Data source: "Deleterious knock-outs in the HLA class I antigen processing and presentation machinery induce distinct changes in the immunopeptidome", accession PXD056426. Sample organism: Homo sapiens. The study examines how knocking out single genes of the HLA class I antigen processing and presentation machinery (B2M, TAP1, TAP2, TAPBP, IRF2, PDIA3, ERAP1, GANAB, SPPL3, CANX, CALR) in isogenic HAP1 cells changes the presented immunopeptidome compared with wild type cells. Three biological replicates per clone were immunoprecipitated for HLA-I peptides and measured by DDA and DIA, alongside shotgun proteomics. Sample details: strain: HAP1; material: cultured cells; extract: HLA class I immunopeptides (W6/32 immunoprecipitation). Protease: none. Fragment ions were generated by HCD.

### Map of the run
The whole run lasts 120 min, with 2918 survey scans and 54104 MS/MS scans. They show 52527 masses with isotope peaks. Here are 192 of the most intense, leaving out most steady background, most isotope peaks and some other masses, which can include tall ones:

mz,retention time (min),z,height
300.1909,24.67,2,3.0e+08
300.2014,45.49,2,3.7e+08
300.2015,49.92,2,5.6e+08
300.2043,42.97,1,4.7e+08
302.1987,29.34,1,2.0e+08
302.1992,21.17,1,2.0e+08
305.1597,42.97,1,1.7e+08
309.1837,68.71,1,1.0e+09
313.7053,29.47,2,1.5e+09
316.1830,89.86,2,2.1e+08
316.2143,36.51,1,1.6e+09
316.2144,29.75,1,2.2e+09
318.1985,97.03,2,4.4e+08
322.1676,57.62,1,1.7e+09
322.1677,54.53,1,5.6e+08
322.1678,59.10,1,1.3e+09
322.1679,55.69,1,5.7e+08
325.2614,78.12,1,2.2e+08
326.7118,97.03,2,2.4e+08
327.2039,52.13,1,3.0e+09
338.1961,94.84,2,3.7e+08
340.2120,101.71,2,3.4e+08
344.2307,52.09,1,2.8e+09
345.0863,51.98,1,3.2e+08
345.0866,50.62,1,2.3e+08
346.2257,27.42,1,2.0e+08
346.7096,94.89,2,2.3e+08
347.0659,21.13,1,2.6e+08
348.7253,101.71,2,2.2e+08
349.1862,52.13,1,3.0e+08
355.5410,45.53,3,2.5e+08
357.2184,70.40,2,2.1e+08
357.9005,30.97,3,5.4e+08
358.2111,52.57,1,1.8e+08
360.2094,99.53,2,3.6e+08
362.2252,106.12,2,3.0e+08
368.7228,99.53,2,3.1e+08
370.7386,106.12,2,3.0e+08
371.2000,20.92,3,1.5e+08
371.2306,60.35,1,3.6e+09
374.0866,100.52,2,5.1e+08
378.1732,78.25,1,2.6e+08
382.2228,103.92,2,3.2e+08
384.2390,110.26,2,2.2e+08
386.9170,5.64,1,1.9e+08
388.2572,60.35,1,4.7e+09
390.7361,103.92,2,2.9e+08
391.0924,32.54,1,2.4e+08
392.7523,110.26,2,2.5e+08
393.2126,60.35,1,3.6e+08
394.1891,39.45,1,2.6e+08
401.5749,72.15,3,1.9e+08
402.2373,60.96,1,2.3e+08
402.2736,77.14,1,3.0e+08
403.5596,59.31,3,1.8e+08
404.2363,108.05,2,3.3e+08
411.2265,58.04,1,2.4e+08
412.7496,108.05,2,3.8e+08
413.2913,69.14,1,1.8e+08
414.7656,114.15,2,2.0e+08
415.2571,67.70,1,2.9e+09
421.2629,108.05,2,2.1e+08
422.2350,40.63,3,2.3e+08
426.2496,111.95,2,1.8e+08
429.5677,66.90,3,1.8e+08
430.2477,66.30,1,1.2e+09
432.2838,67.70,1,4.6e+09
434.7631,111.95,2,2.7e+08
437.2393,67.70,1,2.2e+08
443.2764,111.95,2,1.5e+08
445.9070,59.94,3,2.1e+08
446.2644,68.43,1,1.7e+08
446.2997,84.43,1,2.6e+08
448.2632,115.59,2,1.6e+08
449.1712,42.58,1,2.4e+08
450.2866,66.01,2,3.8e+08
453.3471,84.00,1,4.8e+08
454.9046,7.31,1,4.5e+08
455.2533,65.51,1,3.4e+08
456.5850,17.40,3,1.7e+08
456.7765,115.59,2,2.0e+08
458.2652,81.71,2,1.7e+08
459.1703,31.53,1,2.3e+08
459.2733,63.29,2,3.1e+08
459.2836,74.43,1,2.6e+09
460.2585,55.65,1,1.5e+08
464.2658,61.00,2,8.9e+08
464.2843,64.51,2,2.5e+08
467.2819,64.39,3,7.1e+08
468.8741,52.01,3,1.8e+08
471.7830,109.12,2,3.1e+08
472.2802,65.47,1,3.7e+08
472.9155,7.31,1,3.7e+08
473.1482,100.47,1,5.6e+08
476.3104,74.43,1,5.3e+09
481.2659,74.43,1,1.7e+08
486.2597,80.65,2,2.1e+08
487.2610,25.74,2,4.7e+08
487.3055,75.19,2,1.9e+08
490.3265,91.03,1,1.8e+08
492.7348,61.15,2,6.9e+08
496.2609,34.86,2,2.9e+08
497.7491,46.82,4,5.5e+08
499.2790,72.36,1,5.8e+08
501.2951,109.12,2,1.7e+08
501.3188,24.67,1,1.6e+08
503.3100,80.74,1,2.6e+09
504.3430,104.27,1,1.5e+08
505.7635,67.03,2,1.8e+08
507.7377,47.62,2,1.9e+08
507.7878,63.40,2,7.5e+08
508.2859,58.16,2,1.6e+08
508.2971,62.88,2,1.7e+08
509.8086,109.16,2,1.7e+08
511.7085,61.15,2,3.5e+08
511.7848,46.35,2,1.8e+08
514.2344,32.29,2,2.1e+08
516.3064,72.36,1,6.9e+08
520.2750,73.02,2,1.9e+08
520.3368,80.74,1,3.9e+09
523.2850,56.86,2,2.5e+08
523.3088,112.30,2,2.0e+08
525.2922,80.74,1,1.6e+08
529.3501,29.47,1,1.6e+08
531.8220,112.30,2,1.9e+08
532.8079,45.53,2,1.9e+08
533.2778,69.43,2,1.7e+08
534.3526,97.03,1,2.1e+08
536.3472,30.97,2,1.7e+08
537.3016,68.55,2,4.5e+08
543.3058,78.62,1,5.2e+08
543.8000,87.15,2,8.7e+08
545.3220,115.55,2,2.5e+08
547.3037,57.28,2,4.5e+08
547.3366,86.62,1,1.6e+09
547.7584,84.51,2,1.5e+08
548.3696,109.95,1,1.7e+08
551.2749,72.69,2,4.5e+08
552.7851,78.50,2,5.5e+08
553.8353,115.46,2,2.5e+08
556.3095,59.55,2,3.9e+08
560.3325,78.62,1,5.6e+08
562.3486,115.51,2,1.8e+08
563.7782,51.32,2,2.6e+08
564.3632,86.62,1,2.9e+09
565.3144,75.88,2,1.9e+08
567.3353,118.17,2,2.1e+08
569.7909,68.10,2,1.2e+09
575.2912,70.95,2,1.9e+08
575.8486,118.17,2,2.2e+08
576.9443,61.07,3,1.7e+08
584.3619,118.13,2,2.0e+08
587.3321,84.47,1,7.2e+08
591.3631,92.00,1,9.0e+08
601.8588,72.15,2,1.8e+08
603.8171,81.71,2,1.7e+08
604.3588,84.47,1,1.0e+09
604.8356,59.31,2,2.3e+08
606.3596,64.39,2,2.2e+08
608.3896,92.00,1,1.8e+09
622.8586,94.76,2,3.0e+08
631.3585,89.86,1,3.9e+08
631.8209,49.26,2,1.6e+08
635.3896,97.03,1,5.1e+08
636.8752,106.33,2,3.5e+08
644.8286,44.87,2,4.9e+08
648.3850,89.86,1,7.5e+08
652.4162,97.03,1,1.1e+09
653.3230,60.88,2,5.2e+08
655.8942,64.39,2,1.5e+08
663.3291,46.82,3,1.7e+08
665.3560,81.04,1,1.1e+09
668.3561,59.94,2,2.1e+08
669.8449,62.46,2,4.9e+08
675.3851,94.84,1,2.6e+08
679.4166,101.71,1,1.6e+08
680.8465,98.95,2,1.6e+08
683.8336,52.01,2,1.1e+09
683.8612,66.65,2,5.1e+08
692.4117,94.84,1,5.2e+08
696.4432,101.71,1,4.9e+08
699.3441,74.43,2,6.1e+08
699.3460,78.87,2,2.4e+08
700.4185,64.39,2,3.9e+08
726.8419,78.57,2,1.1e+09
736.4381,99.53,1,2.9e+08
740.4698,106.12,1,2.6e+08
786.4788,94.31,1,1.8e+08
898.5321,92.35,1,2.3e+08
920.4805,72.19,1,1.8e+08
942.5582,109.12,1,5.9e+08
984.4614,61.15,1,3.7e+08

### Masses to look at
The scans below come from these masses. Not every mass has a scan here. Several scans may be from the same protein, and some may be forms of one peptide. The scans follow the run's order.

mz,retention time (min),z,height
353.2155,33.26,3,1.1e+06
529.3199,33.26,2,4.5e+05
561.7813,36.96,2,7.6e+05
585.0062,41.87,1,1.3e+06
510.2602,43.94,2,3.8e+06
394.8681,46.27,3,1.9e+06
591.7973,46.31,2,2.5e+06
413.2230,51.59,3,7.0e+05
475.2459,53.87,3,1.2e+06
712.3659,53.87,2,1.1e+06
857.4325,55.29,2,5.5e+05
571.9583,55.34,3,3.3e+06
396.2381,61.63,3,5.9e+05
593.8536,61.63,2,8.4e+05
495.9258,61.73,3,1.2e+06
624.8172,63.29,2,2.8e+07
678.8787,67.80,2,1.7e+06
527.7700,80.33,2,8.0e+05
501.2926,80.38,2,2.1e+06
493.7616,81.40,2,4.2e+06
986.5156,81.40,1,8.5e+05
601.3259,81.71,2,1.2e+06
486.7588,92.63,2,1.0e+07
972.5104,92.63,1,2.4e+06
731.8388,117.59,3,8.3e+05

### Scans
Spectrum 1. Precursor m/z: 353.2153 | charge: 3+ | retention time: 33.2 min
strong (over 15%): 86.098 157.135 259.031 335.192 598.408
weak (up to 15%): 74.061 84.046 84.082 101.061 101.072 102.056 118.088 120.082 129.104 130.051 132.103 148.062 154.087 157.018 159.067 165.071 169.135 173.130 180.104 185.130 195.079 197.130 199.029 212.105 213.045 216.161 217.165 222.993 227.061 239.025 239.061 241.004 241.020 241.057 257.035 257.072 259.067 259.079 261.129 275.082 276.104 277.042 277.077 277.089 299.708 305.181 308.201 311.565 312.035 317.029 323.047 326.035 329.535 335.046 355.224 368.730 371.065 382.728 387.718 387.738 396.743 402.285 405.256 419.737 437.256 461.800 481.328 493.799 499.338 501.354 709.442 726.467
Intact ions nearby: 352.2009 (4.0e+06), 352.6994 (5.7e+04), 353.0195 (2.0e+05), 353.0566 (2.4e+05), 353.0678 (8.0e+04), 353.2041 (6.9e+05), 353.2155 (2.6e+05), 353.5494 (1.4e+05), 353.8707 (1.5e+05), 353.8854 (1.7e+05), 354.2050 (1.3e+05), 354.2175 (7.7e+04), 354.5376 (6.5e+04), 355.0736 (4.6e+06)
Ions assigned:
84.046  immonium Q-NH3
84.082  immonium K-NH3
86.098  immonium L/I
101.072  immonium Q
118.088  y1
157.135  a2
185.130  b2
299.708  y5^2+
329.535  y8^3+
355.224  y6-NH3^2+
402.285  y3
405.256  y7-CH4SO^2+
437.256  y7^2+
461.800  y8-CH4SO^2+
481.328  int(PVRK)
493.799  y8^2+
501.354  y4
598.408  y5
709.442  y6-NH3
726.467  y6
Peptide call: ALM(+15.99)QPVRKV
Estimated probability: 0.99
From: Vacuolar protein sorting-associated protein 4B (VPS4B, O75351)

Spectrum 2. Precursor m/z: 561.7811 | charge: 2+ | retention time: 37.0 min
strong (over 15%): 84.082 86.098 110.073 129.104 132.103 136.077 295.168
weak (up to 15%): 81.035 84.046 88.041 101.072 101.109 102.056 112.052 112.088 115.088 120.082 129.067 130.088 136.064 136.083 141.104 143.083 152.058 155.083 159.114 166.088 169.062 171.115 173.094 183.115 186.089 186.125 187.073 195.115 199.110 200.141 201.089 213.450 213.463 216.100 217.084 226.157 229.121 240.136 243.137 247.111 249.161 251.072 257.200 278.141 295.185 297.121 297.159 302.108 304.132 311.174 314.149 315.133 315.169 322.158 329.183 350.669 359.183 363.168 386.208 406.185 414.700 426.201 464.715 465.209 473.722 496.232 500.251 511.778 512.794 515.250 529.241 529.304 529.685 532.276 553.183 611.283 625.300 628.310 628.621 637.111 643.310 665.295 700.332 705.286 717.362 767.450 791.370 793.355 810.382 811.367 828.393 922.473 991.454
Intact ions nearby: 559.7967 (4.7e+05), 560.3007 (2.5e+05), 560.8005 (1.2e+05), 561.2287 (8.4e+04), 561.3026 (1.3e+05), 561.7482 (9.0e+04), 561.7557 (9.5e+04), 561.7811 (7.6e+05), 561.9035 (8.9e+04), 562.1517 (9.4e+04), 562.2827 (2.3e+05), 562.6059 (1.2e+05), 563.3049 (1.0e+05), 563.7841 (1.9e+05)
Ions assigned:
84.046  immonium E-H2O
84.082  immonium K-NH3
86.098  immonium L/I
101.072  immonium Q
101.109  immonium K
102.056  immonium E
132.103  y1
136.077  immonium Y
173.094  a2
201.089  b2
295.168  y2
297.121  int(GEQ-H2O)
297.159  int(EKG-H2O)
311.174  b3-H2O
314.149  int(QGQ)
315.133  int(GEQ)
315.169  int(EKG)
322.158  b6^2+
329.183  b3
350.669  b7^2+
386.208  b4
414.700  b8^2+
496.232  b9^2+
515.250  b5
625.300  b6-H2O
643.310  b6
700.332  b7
810.382  b8-H2O
811.367  b8-NH3
828.393  b8
922.473  y8
991.454  b9
Peptide call: AEKGEQGQYL
Estimated probability: 0.99
From: Ubiquitin carboxyl-terminal hydrolase 14 (USP14, P54578)

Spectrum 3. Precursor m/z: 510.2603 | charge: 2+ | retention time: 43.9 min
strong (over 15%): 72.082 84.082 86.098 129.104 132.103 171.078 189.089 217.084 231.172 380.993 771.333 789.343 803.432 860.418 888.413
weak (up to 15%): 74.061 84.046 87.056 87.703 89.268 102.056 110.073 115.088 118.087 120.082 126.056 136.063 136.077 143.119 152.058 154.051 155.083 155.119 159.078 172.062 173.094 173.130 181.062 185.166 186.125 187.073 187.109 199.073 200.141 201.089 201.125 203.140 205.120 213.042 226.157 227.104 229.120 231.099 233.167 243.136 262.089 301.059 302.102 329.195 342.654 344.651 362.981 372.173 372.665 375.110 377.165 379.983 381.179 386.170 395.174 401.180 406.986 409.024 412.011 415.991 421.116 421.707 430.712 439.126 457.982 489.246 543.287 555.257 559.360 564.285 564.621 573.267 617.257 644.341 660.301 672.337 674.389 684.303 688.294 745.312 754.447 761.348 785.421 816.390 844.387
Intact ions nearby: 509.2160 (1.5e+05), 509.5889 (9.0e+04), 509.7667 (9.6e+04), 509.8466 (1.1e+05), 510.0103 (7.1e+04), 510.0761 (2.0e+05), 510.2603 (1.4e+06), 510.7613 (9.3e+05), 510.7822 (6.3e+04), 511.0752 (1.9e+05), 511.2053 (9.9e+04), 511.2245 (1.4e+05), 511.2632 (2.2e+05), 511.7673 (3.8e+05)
Ions assigned:
72.082  immonium V
74.061  immonium T
84.046  immonium E-H2O
86.098  immonium L/I
102.056  immonium E
132.103  y1
155.083  int(AT-H2O)
173.094  int(AT)
173.130  int(TV-CO)
189.089  a2
199.073  b2-H2O
201.125  int(TV)
217.084  b2
231.172  y2
329.195  int(RAT)
344.651  b6^2+
386.170  b7-H2O^2+
395.174  b7^2+
401.180  int(EDR)
559.360  y5
617.257  b5
660.301  a6
674.389  y6
688.294  b6
761.348  a7
771.333  b7-H2O
785.421  y7-H2O
789.343  b7
803.432  y7
860.418  a8
888.413  b8
Peptide call: SEEDRATVL
Estimated probability: 0.99
From: DNA-directed RNA polymerase, mitochondrial (POLRMT, O00411)

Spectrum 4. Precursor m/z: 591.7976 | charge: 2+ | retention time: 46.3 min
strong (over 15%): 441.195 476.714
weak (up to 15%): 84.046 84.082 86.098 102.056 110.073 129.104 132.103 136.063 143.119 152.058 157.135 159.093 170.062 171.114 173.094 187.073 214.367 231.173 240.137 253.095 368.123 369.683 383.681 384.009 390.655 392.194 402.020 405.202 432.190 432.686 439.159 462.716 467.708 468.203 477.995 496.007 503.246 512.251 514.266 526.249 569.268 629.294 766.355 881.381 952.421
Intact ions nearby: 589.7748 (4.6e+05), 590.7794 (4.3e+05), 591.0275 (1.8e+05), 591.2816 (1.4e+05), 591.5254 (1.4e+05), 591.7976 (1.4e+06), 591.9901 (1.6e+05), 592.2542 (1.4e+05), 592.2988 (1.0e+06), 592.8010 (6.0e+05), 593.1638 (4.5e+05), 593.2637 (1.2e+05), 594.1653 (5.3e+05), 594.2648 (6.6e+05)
Ions assigned:
84.046  immonium E-H2O
86.098  immonium L/I
102.056  immonium E
110.073  immonium H
132.103  y1
143.119  int(AV-CO)
171.114  int(AV)
187.073  int(DA)
231.173  y2
253.095  int(DH)
368.123  int(DDH)
383.681  b6^2+
432.190  b7-H2O^2+
432.686  b7-NH3^2+
439.159  int(DHDA)
441.195  b7^2+
467.708  b8-H2O^2+
468.203  b8-NH3^2+
476.714  b8^2+
514.266  b4
526.249  b9^2+
629.294  b5
766.355  b6
881.381  b7
952.421  b8
Peptide call: REIDDHDAVL
Estimated probability: 0.99
From: Beta-galactoside alpha-2,6-sialyltransferase 1 (ST6GAL1, P15907)

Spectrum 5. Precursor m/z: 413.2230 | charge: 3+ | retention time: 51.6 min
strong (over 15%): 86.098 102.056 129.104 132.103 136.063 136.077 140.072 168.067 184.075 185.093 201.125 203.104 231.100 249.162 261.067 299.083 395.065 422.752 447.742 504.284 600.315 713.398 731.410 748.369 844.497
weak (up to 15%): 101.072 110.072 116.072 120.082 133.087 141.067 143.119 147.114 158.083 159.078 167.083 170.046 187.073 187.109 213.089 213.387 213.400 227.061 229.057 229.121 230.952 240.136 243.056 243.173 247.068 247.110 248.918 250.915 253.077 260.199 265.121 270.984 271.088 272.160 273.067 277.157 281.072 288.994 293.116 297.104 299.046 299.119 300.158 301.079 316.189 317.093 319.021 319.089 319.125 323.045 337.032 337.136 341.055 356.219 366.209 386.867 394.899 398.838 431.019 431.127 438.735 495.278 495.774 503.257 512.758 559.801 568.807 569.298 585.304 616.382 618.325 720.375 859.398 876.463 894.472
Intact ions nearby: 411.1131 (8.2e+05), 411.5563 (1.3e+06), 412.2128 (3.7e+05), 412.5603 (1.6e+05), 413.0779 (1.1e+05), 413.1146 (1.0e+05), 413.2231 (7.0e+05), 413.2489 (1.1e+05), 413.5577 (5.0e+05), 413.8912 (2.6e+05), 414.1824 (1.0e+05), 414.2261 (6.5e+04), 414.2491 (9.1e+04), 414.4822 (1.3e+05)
Ions assigned:
86.098  immonium L/I
102.056  immonium E
132.103  y1
136.077  immonium Y
203.104  a2
213.089  b2-H2O
231.100  b2
243.173  y2-NH3
260.199  y2
366.209  y6^2+
422.752  y7^2+
495.278  y8-H2O^2+
495.774  y8-NH3^2+
504.284  y8^2+
559.801  y9-H2O^2+
568.807  y9^2+
616.382  y5
713.398  y6-H2O
731.410  y6
844.497  y7
Peptide call: TEYLDRAEKL
Estimated probability: 0.99
From: Vacuolar protein sorting-associated protein 4B (VPS4B, O75351)

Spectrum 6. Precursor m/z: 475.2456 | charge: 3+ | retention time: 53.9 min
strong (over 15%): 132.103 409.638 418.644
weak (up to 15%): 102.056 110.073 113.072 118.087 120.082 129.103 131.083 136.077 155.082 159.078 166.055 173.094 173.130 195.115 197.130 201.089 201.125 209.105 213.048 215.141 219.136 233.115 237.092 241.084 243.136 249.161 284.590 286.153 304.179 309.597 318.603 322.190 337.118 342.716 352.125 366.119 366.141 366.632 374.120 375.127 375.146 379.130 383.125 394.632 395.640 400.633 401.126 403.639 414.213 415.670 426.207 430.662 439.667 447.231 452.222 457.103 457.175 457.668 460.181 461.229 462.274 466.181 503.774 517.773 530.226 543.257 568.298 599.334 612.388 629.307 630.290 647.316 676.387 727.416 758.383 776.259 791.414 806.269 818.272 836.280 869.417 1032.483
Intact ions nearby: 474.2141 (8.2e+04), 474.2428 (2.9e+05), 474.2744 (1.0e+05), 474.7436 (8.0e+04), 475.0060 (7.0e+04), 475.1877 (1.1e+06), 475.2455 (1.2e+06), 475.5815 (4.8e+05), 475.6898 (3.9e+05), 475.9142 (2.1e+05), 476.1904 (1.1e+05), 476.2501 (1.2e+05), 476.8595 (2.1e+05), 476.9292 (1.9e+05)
Ions assigned:
102.056  immonium E
132.103  y1
136.077  immonium Y
243.136  y2-H2O
286.153  b2
414.213  b3
452.222  b7-H2O^2+
461.229  b7^2+
517.773  b8^2+
543.257  b4
630.290  b5
758.383  b6
Peptide call: REQESKYIEEL
Estimated probability: 0.90
From: Nuclear receptor coactivator 3 (NCOA3, Q9Y6Q9)

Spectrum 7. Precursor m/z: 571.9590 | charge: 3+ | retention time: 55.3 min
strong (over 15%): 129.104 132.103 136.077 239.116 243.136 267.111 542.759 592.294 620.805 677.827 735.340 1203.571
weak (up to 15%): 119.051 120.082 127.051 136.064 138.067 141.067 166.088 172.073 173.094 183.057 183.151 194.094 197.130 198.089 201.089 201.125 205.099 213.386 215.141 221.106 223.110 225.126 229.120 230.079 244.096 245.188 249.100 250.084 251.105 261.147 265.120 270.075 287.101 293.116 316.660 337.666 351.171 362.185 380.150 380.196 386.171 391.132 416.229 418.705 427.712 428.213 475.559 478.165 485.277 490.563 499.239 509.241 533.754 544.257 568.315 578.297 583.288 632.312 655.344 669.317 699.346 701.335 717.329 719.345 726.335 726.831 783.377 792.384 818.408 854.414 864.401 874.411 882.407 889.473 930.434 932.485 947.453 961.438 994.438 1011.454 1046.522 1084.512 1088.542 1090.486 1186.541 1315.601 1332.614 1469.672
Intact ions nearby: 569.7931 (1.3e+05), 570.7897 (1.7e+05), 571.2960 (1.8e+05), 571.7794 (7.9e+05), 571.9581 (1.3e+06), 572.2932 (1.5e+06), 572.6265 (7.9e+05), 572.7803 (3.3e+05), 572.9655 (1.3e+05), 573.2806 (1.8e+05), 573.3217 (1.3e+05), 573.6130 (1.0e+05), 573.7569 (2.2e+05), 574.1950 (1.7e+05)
Ions assigned:
132.103  y1
172.073  int(GN)
201.125  int(DI-CO)
215.141  int(EI-CO)
225.126  int(EI-H2O)
229.120  int(DI)
230.079  int(ND)
239.116  a2
243.136  int(EI)
245.188  y2
249.100  b2-H2O
267.111  b2
287.101  int(GND)
362.185  b3-H2O
380.196  b3
386.171  int(VGND)
499.239  b9^2+
509.241  b4
533.754  b10-H2O^2+
542.759  b10^2+
583.288  b11-H2O^2+
592.294  b11^2+
620.805  b12^2+
669.317  b13-NH3^2+
677.827  b13^2+
726.335  b14-H2O^2+
726.831  b14-NH3^2+
735.340  b14^2+
783.377  b15-NH3^2+
1084.512  b10
1469.672  b14
Peptide call: HEIESGRTSSVGNDIL
Estimated probability: 0.99
From: GTP-binding protein 1 (GTPBP1, O00178)
Likely also present: KLNEM(+15.99)SYEL, charge 2, m/z 571.78; its peaks: y2 261.147, b4 485.277, b5 632.312, b6 719.345, b7 882.407, b8 1011.454

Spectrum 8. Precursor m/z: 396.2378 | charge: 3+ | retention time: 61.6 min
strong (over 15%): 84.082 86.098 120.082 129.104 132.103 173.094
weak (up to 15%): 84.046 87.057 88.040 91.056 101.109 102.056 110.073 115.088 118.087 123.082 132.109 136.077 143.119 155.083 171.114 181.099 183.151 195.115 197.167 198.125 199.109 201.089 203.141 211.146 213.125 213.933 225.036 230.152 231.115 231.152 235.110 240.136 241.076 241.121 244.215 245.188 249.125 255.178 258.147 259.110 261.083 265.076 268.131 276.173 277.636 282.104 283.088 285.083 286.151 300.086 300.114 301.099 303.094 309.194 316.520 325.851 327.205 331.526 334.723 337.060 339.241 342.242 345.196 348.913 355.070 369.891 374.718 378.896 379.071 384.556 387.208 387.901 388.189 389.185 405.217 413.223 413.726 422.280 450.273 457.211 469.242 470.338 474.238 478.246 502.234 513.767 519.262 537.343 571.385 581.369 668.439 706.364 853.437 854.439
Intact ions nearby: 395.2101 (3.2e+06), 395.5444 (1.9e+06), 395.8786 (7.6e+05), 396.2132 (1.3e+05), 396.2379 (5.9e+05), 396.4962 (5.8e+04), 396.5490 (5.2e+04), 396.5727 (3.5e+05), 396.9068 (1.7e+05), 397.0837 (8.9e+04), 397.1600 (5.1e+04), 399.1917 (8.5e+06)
Ions assigned:
84.046  immonium E-H2O
84.082  immonium K-NH3
86.098  immonium L/I
87.057  immonium N
101.109  a1
102.056  immonium E
120.082  immonium F
132.103  y1
171.114  int(PT-CO)
181.099  int(PT-H2O)
183.151  int(PL-CO)
199.109  int(PT)
211.146  int(PL)
230.152  a2
240.136  b2-H2O
241.121  b2-NH3
245.188  y2
258.147  b2
309.194  int(PTK-H2O)
327.205  int(PTK)
334.723  y6^2+
339.241  int(KPL)
342.242  y3
387.208  b3-H2O
388.189  b3-NH3
405.217  b3
470.338  y4
502.234  b4-NH3
519.262  b4
537.343  int(PTKPL)
571.385  y5
668.439  y6
Peptide call: KEFNPTKPLL
Estimated probability: 0.99
From: Ataxin-2-like protein (ATXN2L, Q8WWM7)

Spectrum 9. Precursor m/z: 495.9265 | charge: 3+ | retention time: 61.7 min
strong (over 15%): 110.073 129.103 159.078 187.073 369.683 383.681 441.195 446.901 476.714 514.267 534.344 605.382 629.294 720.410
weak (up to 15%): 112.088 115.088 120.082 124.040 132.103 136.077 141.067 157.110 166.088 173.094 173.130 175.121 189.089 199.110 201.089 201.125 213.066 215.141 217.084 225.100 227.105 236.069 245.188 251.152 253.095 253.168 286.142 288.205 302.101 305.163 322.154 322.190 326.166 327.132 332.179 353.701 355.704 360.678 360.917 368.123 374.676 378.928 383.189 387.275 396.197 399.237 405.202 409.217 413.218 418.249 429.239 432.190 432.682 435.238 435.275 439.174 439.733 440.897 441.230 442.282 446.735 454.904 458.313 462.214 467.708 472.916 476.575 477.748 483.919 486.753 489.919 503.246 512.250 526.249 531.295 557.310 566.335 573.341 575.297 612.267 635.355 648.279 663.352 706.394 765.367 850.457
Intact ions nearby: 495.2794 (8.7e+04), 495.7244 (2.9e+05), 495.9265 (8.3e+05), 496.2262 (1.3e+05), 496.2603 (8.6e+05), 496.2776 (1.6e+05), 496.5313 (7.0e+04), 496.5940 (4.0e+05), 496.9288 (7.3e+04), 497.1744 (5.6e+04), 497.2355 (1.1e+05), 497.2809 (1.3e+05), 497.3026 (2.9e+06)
Relative to scan 4, the neutral mass is about 303.18 Da heavier. Recurring here: scan 4's b4, b5, b6^2+, b7^2+, b8^2+ and b9^2+. Moved by the same mass: that scan's y1 to 435.275 (y3 here), y2 to 534.344 (y4 here).
Ions assigned:
110.073  immonium H
112.088  immonium R-NH3
120.082  immonium F
159.078  int(DA-CO)
166.088  y1
187.073  int(DA)
225.100  int(DH-CO)
253.095  int(DH)
286.142  int(DAV)
305.163  y2-NH3
322.190  y2
368.123  int(DDH)
374.676  b6-H2O^2+
383.681  b6^2+
399.237  b3
418.249  y3-NH3
429.239  y7^2+
432.190  b7-H2O^2+
432.682  b7-NH3^2+
435.275  y3
441.195  b7^2+
467.708  b8-H2O^2+
476.714  b8^2+
477.748  y8-H2O^2+
486.753  y8^2+
489.919  precursor-H2O^3+
514.267  b4
526.249  b9^2+
534.344  y4
605.382  y5
612.267  b5-NH3
629.294  b5
720.410  y6
Peptide call: REIDDHDAVLRF
Estimated probability: 0.99
From: Beta-galactoside alpha-2,6-sialyltransferase 1 (ST6GAL1, P15907)

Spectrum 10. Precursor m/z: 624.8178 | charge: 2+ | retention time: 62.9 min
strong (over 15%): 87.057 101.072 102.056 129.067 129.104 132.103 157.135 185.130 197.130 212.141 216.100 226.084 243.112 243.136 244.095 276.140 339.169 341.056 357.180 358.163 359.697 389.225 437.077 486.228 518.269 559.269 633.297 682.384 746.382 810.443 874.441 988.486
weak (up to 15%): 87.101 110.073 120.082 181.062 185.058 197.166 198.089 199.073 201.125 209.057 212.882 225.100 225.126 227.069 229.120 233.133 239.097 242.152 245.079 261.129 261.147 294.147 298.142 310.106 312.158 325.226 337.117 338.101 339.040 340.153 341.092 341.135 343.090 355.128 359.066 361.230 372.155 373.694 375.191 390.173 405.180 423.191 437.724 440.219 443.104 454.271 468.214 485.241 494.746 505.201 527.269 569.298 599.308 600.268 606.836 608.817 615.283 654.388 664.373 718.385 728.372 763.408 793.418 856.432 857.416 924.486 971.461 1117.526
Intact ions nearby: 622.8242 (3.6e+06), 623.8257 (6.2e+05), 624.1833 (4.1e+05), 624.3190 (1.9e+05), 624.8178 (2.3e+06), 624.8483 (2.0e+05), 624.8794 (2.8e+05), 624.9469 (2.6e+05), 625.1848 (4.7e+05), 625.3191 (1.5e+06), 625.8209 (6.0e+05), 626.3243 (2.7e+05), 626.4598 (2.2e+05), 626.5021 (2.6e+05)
Ions assigned:
87.057  immonium N
101.072  immonium Q
102.056  immonium E
132.103  y1
212.141  b2-CH4SO
243.136  y2-H2O
261.147  y2
276.140  b2
325.226  b3-CH4SO
357.180  y3-H2O
358.163  y3-NH3
361.230  a3
372.155  int(QNE)
373.694  b6^2+
375.191  y3
389.225  b3
390.173  int(M(+15.99)IE)
437.724  b7^2+
454.271  b4-CH4SO
485.241  y4-H2O
486.228  y4-NH3
494.746  b8^2+
505.201  int(M(+15.99)IED)
518.269  b4
559.269  b9^2+
569.298  b5-CH4SO
599.308  y5-NH3
615.283  b5-H2O
633.297  b5
682.384  b6-CH4SO
718.385  a6
728.372  b6-H2O
746.382  b6
810.443  b7-CH4SO
856.432  b7-H2O
857.416  b7-NH3
874.441  b7
924.486  b8-CH4SO
971.461  b8-NH3
988.486  b8
1117.526  b9
Peptide call: KM(+15.99)IEDLQNEL
Estimated probability: 0.99
From: Structural maintenance of chromosomes protein 5 (SMC5, Q8IY18)

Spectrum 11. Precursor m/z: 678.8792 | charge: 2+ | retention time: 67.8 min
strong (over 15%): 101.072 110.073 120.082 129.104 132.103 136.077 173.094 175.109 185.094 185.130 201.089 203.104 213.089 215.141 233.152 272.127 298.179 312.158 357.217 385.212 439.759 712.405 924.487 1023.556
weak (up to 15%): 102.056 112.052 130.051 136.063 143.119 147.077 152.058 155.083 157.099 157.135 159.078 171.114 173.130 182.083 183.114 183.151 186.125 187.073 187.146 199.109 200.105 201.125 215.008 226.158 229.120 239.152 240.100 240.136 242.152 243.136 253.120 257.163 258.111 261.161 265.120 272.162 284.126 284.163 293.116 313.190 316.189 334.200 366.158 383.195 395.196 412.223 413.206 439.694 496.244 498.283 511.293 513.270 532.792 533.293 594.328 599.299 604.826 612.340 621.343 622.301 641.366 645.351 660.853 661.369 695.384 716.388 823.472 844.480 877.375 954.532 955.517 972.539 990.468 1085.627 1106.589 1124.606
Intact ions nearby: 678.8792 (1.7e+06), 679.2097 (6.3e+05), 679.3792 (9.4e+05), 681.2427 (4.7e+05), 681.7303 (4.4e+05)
Ions assigned:
101.072  immonium Q
102.056  immonium E
132.103  y1
157.135  int(AL-CO)
173.094  a2
173.130  int(VT-CO)
175.109  int(TT-CO)
183.114  int(VT-H2O)
185.094  int(PD-CO)
185.130  int(AL)
201.089  b2
201.125  int(VT)
203.104  int(TT)
213.089  int(PD)
215.141  y2-H2O
233.152  y2
242.152  int(LQ)
257.163  int(QK)
272.127  b3
284.126  int(APD)
312.158  int(PDV)
313.190  int(ALQ)
316.189  y3-H2O
334.200  y3
357.217  a4
383.195  int(APDV)
385.212  b4
412.223  int(KAPD)
413.206  int(PDVT)
496.244  b5-NH3
513.270  b5
641.366  b6
645.351  y6
695.384  b7-NH3
712.405  b7
716.388  y7
844.480  y8
924.487  b9
954.532  y9-H2O
955.517  y9-NH3
972.539  y9
1023.556  b10
1085.627  y10
1106.589  b11-H2O
1124.606  b11
Peptide call: AEALQKAPDVTTL
Estimated probability: 0.99
From: Nicastrin (NCSTN, Q92542)

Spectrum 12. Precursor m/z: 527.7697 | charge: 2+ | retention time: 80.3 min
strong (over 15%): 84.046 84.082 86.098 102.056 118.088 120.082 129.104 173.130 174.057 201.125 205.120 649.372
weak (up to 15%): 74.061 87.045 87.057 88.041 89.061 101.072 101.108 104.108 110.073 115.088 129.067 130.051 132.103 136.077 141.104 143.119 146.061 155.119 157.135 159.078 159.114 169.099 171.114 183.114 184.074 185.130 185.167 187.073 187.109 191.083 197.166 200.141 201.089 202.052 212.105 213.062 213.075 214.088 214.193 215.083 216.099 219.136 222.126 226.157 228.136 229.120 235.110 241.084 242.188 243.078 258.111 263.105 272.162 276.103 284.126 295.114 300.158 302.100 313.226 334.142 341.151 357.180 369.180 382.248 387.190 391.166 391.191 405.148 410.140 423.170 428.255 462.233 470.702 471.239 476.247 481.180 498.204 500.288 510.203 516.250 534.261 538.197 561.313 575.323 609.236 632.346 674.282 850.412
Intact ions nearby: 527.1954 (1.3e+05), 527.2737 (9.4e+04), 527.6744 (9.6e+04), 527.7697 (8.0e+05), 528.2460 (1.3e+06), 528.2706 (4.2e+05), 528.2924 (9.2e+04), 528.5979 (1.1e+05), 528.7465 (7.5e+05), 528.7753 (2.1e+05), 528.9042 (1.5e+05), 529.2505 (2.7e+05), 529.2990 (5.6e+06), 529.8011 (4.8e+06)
Ions assigned: -
Peptide call: not identified

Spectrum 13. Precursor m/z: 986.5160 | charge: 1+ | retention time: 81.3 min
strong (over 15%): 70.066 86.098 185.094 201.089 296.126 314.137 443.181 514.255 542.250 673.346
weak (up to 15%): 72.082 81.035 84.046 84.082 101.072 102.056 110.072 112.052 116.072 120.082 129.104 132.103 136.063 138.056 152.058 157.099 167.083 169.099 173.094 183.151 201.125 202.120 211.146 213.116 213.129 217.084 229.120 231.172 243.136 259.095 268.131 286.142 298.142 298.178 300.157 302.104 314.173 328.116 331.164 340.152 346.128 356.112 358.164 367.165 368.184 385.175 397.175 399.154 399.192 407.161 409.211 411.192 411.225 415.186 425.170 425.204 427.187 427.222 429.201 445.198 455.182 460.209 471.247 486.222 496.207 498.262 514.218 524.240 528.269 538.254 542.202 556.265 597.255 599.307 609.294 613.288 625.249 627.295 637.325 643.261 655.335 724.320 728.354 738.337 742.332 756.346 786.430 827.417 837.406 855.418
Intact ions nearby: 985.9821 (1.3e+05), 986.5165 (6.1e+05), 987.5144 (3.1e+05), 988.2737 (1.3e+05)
Ions assigned:
70.066  immonium P
72.082  immonium V
84.046  immonium E-H2O
86.098  immonium L/I
102.056  immonium E
132.103  y1
173.094  a2
201.089  b2
231.172  y2
296.126  int(PSE-H2O)
298.178  int(LPS)
314.137  int(PSE)
314.173  b3
328.116  int(SEE-H2O)
340.152  int(EEV-H2O)
346.128  int(SEE)
358.164  int(EEV)
411.225  b4
427.222  int(ELPS)
443.181  int(PSEE)
445.198  int(SEEV)
471.247  y4-H2O
498.262  b5
542.250  int(PSEEV)
609.294  b6-H2O
655.335  y6-H2O
673.346  y6
728.354  a7
738.337  b7-H2O
756.346  b7
786.430  y7
827.417  a8
837.406  b8-H2O
855.418  b8
Peptide call: AELPSEEVL
Estimated probability: 0.99
From: Reticulon-3 (RTN3, O95197)

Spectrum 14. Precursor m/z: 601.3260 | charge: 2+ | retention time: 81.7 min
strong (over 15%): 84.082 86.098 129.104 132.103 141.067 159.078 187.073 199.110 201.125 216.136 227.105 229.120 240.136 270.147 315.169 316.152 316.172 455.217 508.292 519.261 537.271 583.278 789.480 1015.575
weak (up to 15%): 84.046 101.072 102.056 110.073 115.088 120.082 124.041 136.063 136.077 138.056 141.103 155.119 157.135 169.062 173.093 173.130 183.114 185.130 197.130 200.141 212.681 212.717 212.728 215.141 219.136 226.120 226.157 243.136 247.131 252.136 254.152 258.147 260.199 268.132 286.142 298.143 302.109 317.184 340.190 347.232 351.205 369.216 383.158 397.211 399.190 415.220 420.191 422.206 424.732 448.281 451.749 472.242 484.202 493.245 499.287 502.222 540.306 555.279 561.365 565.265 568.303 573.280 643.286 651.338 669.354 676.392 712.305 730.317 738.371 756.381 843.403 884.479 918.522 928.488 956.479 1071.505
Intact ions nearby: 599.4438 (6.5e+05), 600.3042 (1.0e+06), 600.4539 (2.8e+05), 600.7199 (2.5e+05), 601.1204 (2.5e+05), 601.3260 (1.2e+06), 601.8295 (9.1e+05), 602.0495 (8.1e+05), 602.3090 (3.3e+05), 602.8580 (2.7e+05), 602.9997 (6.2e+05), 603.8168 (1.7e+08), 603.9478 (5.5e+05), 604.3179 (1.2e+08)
Ions assigned:
84.046  immonium E-H2O
84.082  immonium K-NH3
86.098  immonium L/I
102.056  immonium E
132.103  y1
159.078  a2
169.062  b2-H2O
187.073  b2
260.199  y2
317.184  int(TSK)
340.190  int(PEL)
347.232  y3
448.281  y4
455.217  int(PELD)
499.287  y9-H2O^2+
508.292  y9^2+
561.365  y5
568.303  int(PELDL)
669.354  int(PELDLT)
676.392  y6
789.480  y7
918.522  y8
1015.575  y9
Peptide call: GEPELDLTSKL
Estimated probability: 0.99
From: GTP-binding protein 1 (GTPBP1, O00178)

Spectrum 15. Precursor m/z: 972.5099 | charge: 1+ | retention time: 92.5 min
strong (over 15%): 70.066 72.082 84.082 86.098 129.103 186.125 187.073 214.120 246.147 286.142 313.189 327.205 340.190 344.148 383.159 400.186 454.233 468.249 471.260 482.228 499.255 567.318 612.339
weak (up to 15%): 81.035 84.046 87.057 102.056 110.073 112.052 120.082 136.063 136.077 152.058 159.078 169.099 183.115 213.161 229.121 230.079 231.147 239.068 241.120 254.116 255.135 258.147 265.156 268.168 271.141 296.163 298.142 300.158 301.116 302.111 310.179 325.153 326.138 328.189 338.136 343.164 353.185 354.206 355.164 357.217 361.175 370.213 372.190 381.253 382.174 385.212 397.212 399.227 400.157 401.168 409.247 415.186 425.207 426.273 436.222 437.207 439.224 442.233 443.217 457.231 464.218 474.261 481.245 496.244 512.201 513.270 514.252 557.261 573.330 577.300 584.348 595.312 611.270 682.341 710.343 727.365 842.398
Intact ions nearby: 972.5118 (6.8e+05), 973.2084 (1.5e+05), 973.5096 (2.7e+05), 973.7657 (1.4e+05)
Ions assigned:
72.082  immonium V
84.046  immonium E-H2O
86.098  immonium L/I
87.057  immonium N
102.056  immonium E
159.078  a2
187.073  b2
246.147  y2
258.147  a3
286.142  b3
313.189  int(VNV)
327.205  int(NVL)
328.189  int(VLD)
343.164  y3-H2O
361.175  y3
372.190  a4
382.174  b4-H2O
383.159  b4-NH3
400.186  b4
426.273  int(VNVL)
442.233  int(EVNV)
457.231  y4-NH3
471.260  a5
474.261  y4
481.245  b5-H2O
482.228  b5-NH3
499.255  b5
573.330  y5
584.348  a6
595.312  b6-NH3
612.339  b6
710.343  b7-NH3
727.365  b7
Peptide call: GEVNVLDNL
Estimated probability: 0.99
From: E3 ubiquitin-protein ligase TRIM22 (TRIM22, Q8IYM9)

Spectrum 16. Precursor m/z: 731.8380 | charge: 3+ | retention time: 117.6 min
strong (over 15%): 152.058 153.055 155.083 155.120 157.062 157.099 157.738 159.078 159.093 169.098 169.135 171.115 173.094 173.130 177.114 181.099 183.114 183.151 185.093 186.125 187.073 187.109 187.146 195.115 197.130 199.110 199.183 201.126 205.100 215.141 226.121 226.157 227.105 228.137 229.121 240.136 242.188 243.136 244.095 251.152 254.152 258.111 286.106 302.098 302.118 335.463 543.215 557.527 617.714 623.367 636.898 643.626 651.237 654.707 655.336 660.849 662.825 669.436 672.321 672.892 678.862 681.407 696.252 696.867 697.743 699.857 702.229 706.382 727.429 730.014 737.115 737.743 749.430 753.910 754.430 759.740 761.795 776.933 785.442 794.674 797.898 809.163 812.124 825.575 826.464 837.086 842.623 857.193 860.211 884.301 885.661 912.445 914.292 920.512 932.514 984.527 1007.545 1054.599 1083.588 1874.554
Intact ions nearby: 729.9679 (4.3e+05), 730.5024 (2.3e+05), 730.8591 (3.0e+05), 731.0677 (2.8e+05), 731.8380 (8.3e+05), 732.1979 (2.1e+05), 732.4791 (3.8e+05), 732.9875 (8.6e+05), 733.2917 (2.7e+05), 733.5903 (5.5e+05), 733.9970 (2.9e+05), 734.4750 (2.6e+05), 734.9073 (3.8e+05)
Ions assigned: -
Peptide call: none found

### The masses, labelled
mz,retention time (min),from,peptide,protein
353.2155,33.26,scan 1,ALM(+15.99)QPVRKV,VPS4B
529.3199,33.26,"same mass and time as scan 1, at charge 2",ALM(+15.99)QPVRKV,VPS4B
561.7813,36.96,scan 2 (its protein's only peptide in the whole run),AEKGEQGQYL,USP14 (rests on one peptide)
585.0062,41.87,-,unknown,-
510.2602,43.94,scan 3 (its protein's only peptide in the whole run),SEEDRATVL,POLRMT (rests on one peptide)
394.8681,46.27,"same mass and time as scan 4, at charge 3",REIDDHDAVL,ST6GAL1
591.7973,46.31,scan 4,REIDDHDAVL,ST6GAL1
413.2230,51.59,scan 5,TEYLDRAEKL,VPS4B
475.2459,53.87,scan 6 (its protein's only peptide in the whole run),REQESKYIEEL,NCOA3 (rests on one peptide)
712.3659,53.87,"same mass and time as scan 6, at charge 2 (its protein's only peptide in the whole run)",REQESKYIEEL,NCOA3 (rests on one peptide)
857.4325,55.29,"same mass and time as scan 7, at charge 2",HEIESGRTSSVGNDIL,GTPBP1
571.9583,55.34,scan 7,HEIESGRTSSVGNDIL,GTPBP1
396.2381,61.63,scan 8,KEFNPTKPLL,ATXN2L
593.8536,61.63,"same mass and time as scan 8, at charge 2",KEFNPTKPLL,ATXN2L
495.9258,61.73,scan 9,REIDDHDAVLRF,ST6GAL1
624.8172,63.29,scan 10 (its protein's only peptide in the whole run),KM(+15.99)IEDLQNEL,SMC5 (rests on one peptide)
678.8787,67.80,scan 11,AEALQKAPDVTTL,NCSTN
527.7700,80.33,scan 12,unknown,-
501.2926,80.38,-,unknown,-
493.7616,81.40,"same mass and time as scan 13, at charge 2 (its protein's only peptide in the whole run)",AELPSEEVL,RTN3 (rests on one peptide)
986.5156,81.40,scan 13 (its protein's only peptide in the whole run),AELPSEEVL,RTN3 (rests on one peptide)
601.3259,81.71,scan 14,GEPELDLTSKL,GTPBP1
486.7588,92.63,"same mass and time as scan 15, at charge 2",GEVNVLDNL,TRIM22
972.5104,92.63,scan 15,GEVNVLDNL,TRIM22
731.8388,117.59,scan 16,unknown,-

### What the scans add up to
- Scans 1 and 5: 2 peptides of Vacuolar protein sorting-associated protein 4B (VPS4B, O75351). These scans cover residues 63-72 and 348-356 of its 444 residues.
- Scans 4 and 9: 2 peptides of Beta-galactoside alpha-2,6-sialyltransferase 1 (ST6GAL1, P15907). These scans cover residues 200-211 of its 406 residues.
- Scans 7 and 14: 2 peptides of GTP-binding protein 1 (GTPBP1, O00178). These scans cover residues 55-65 and 201-216 of its 669 residues.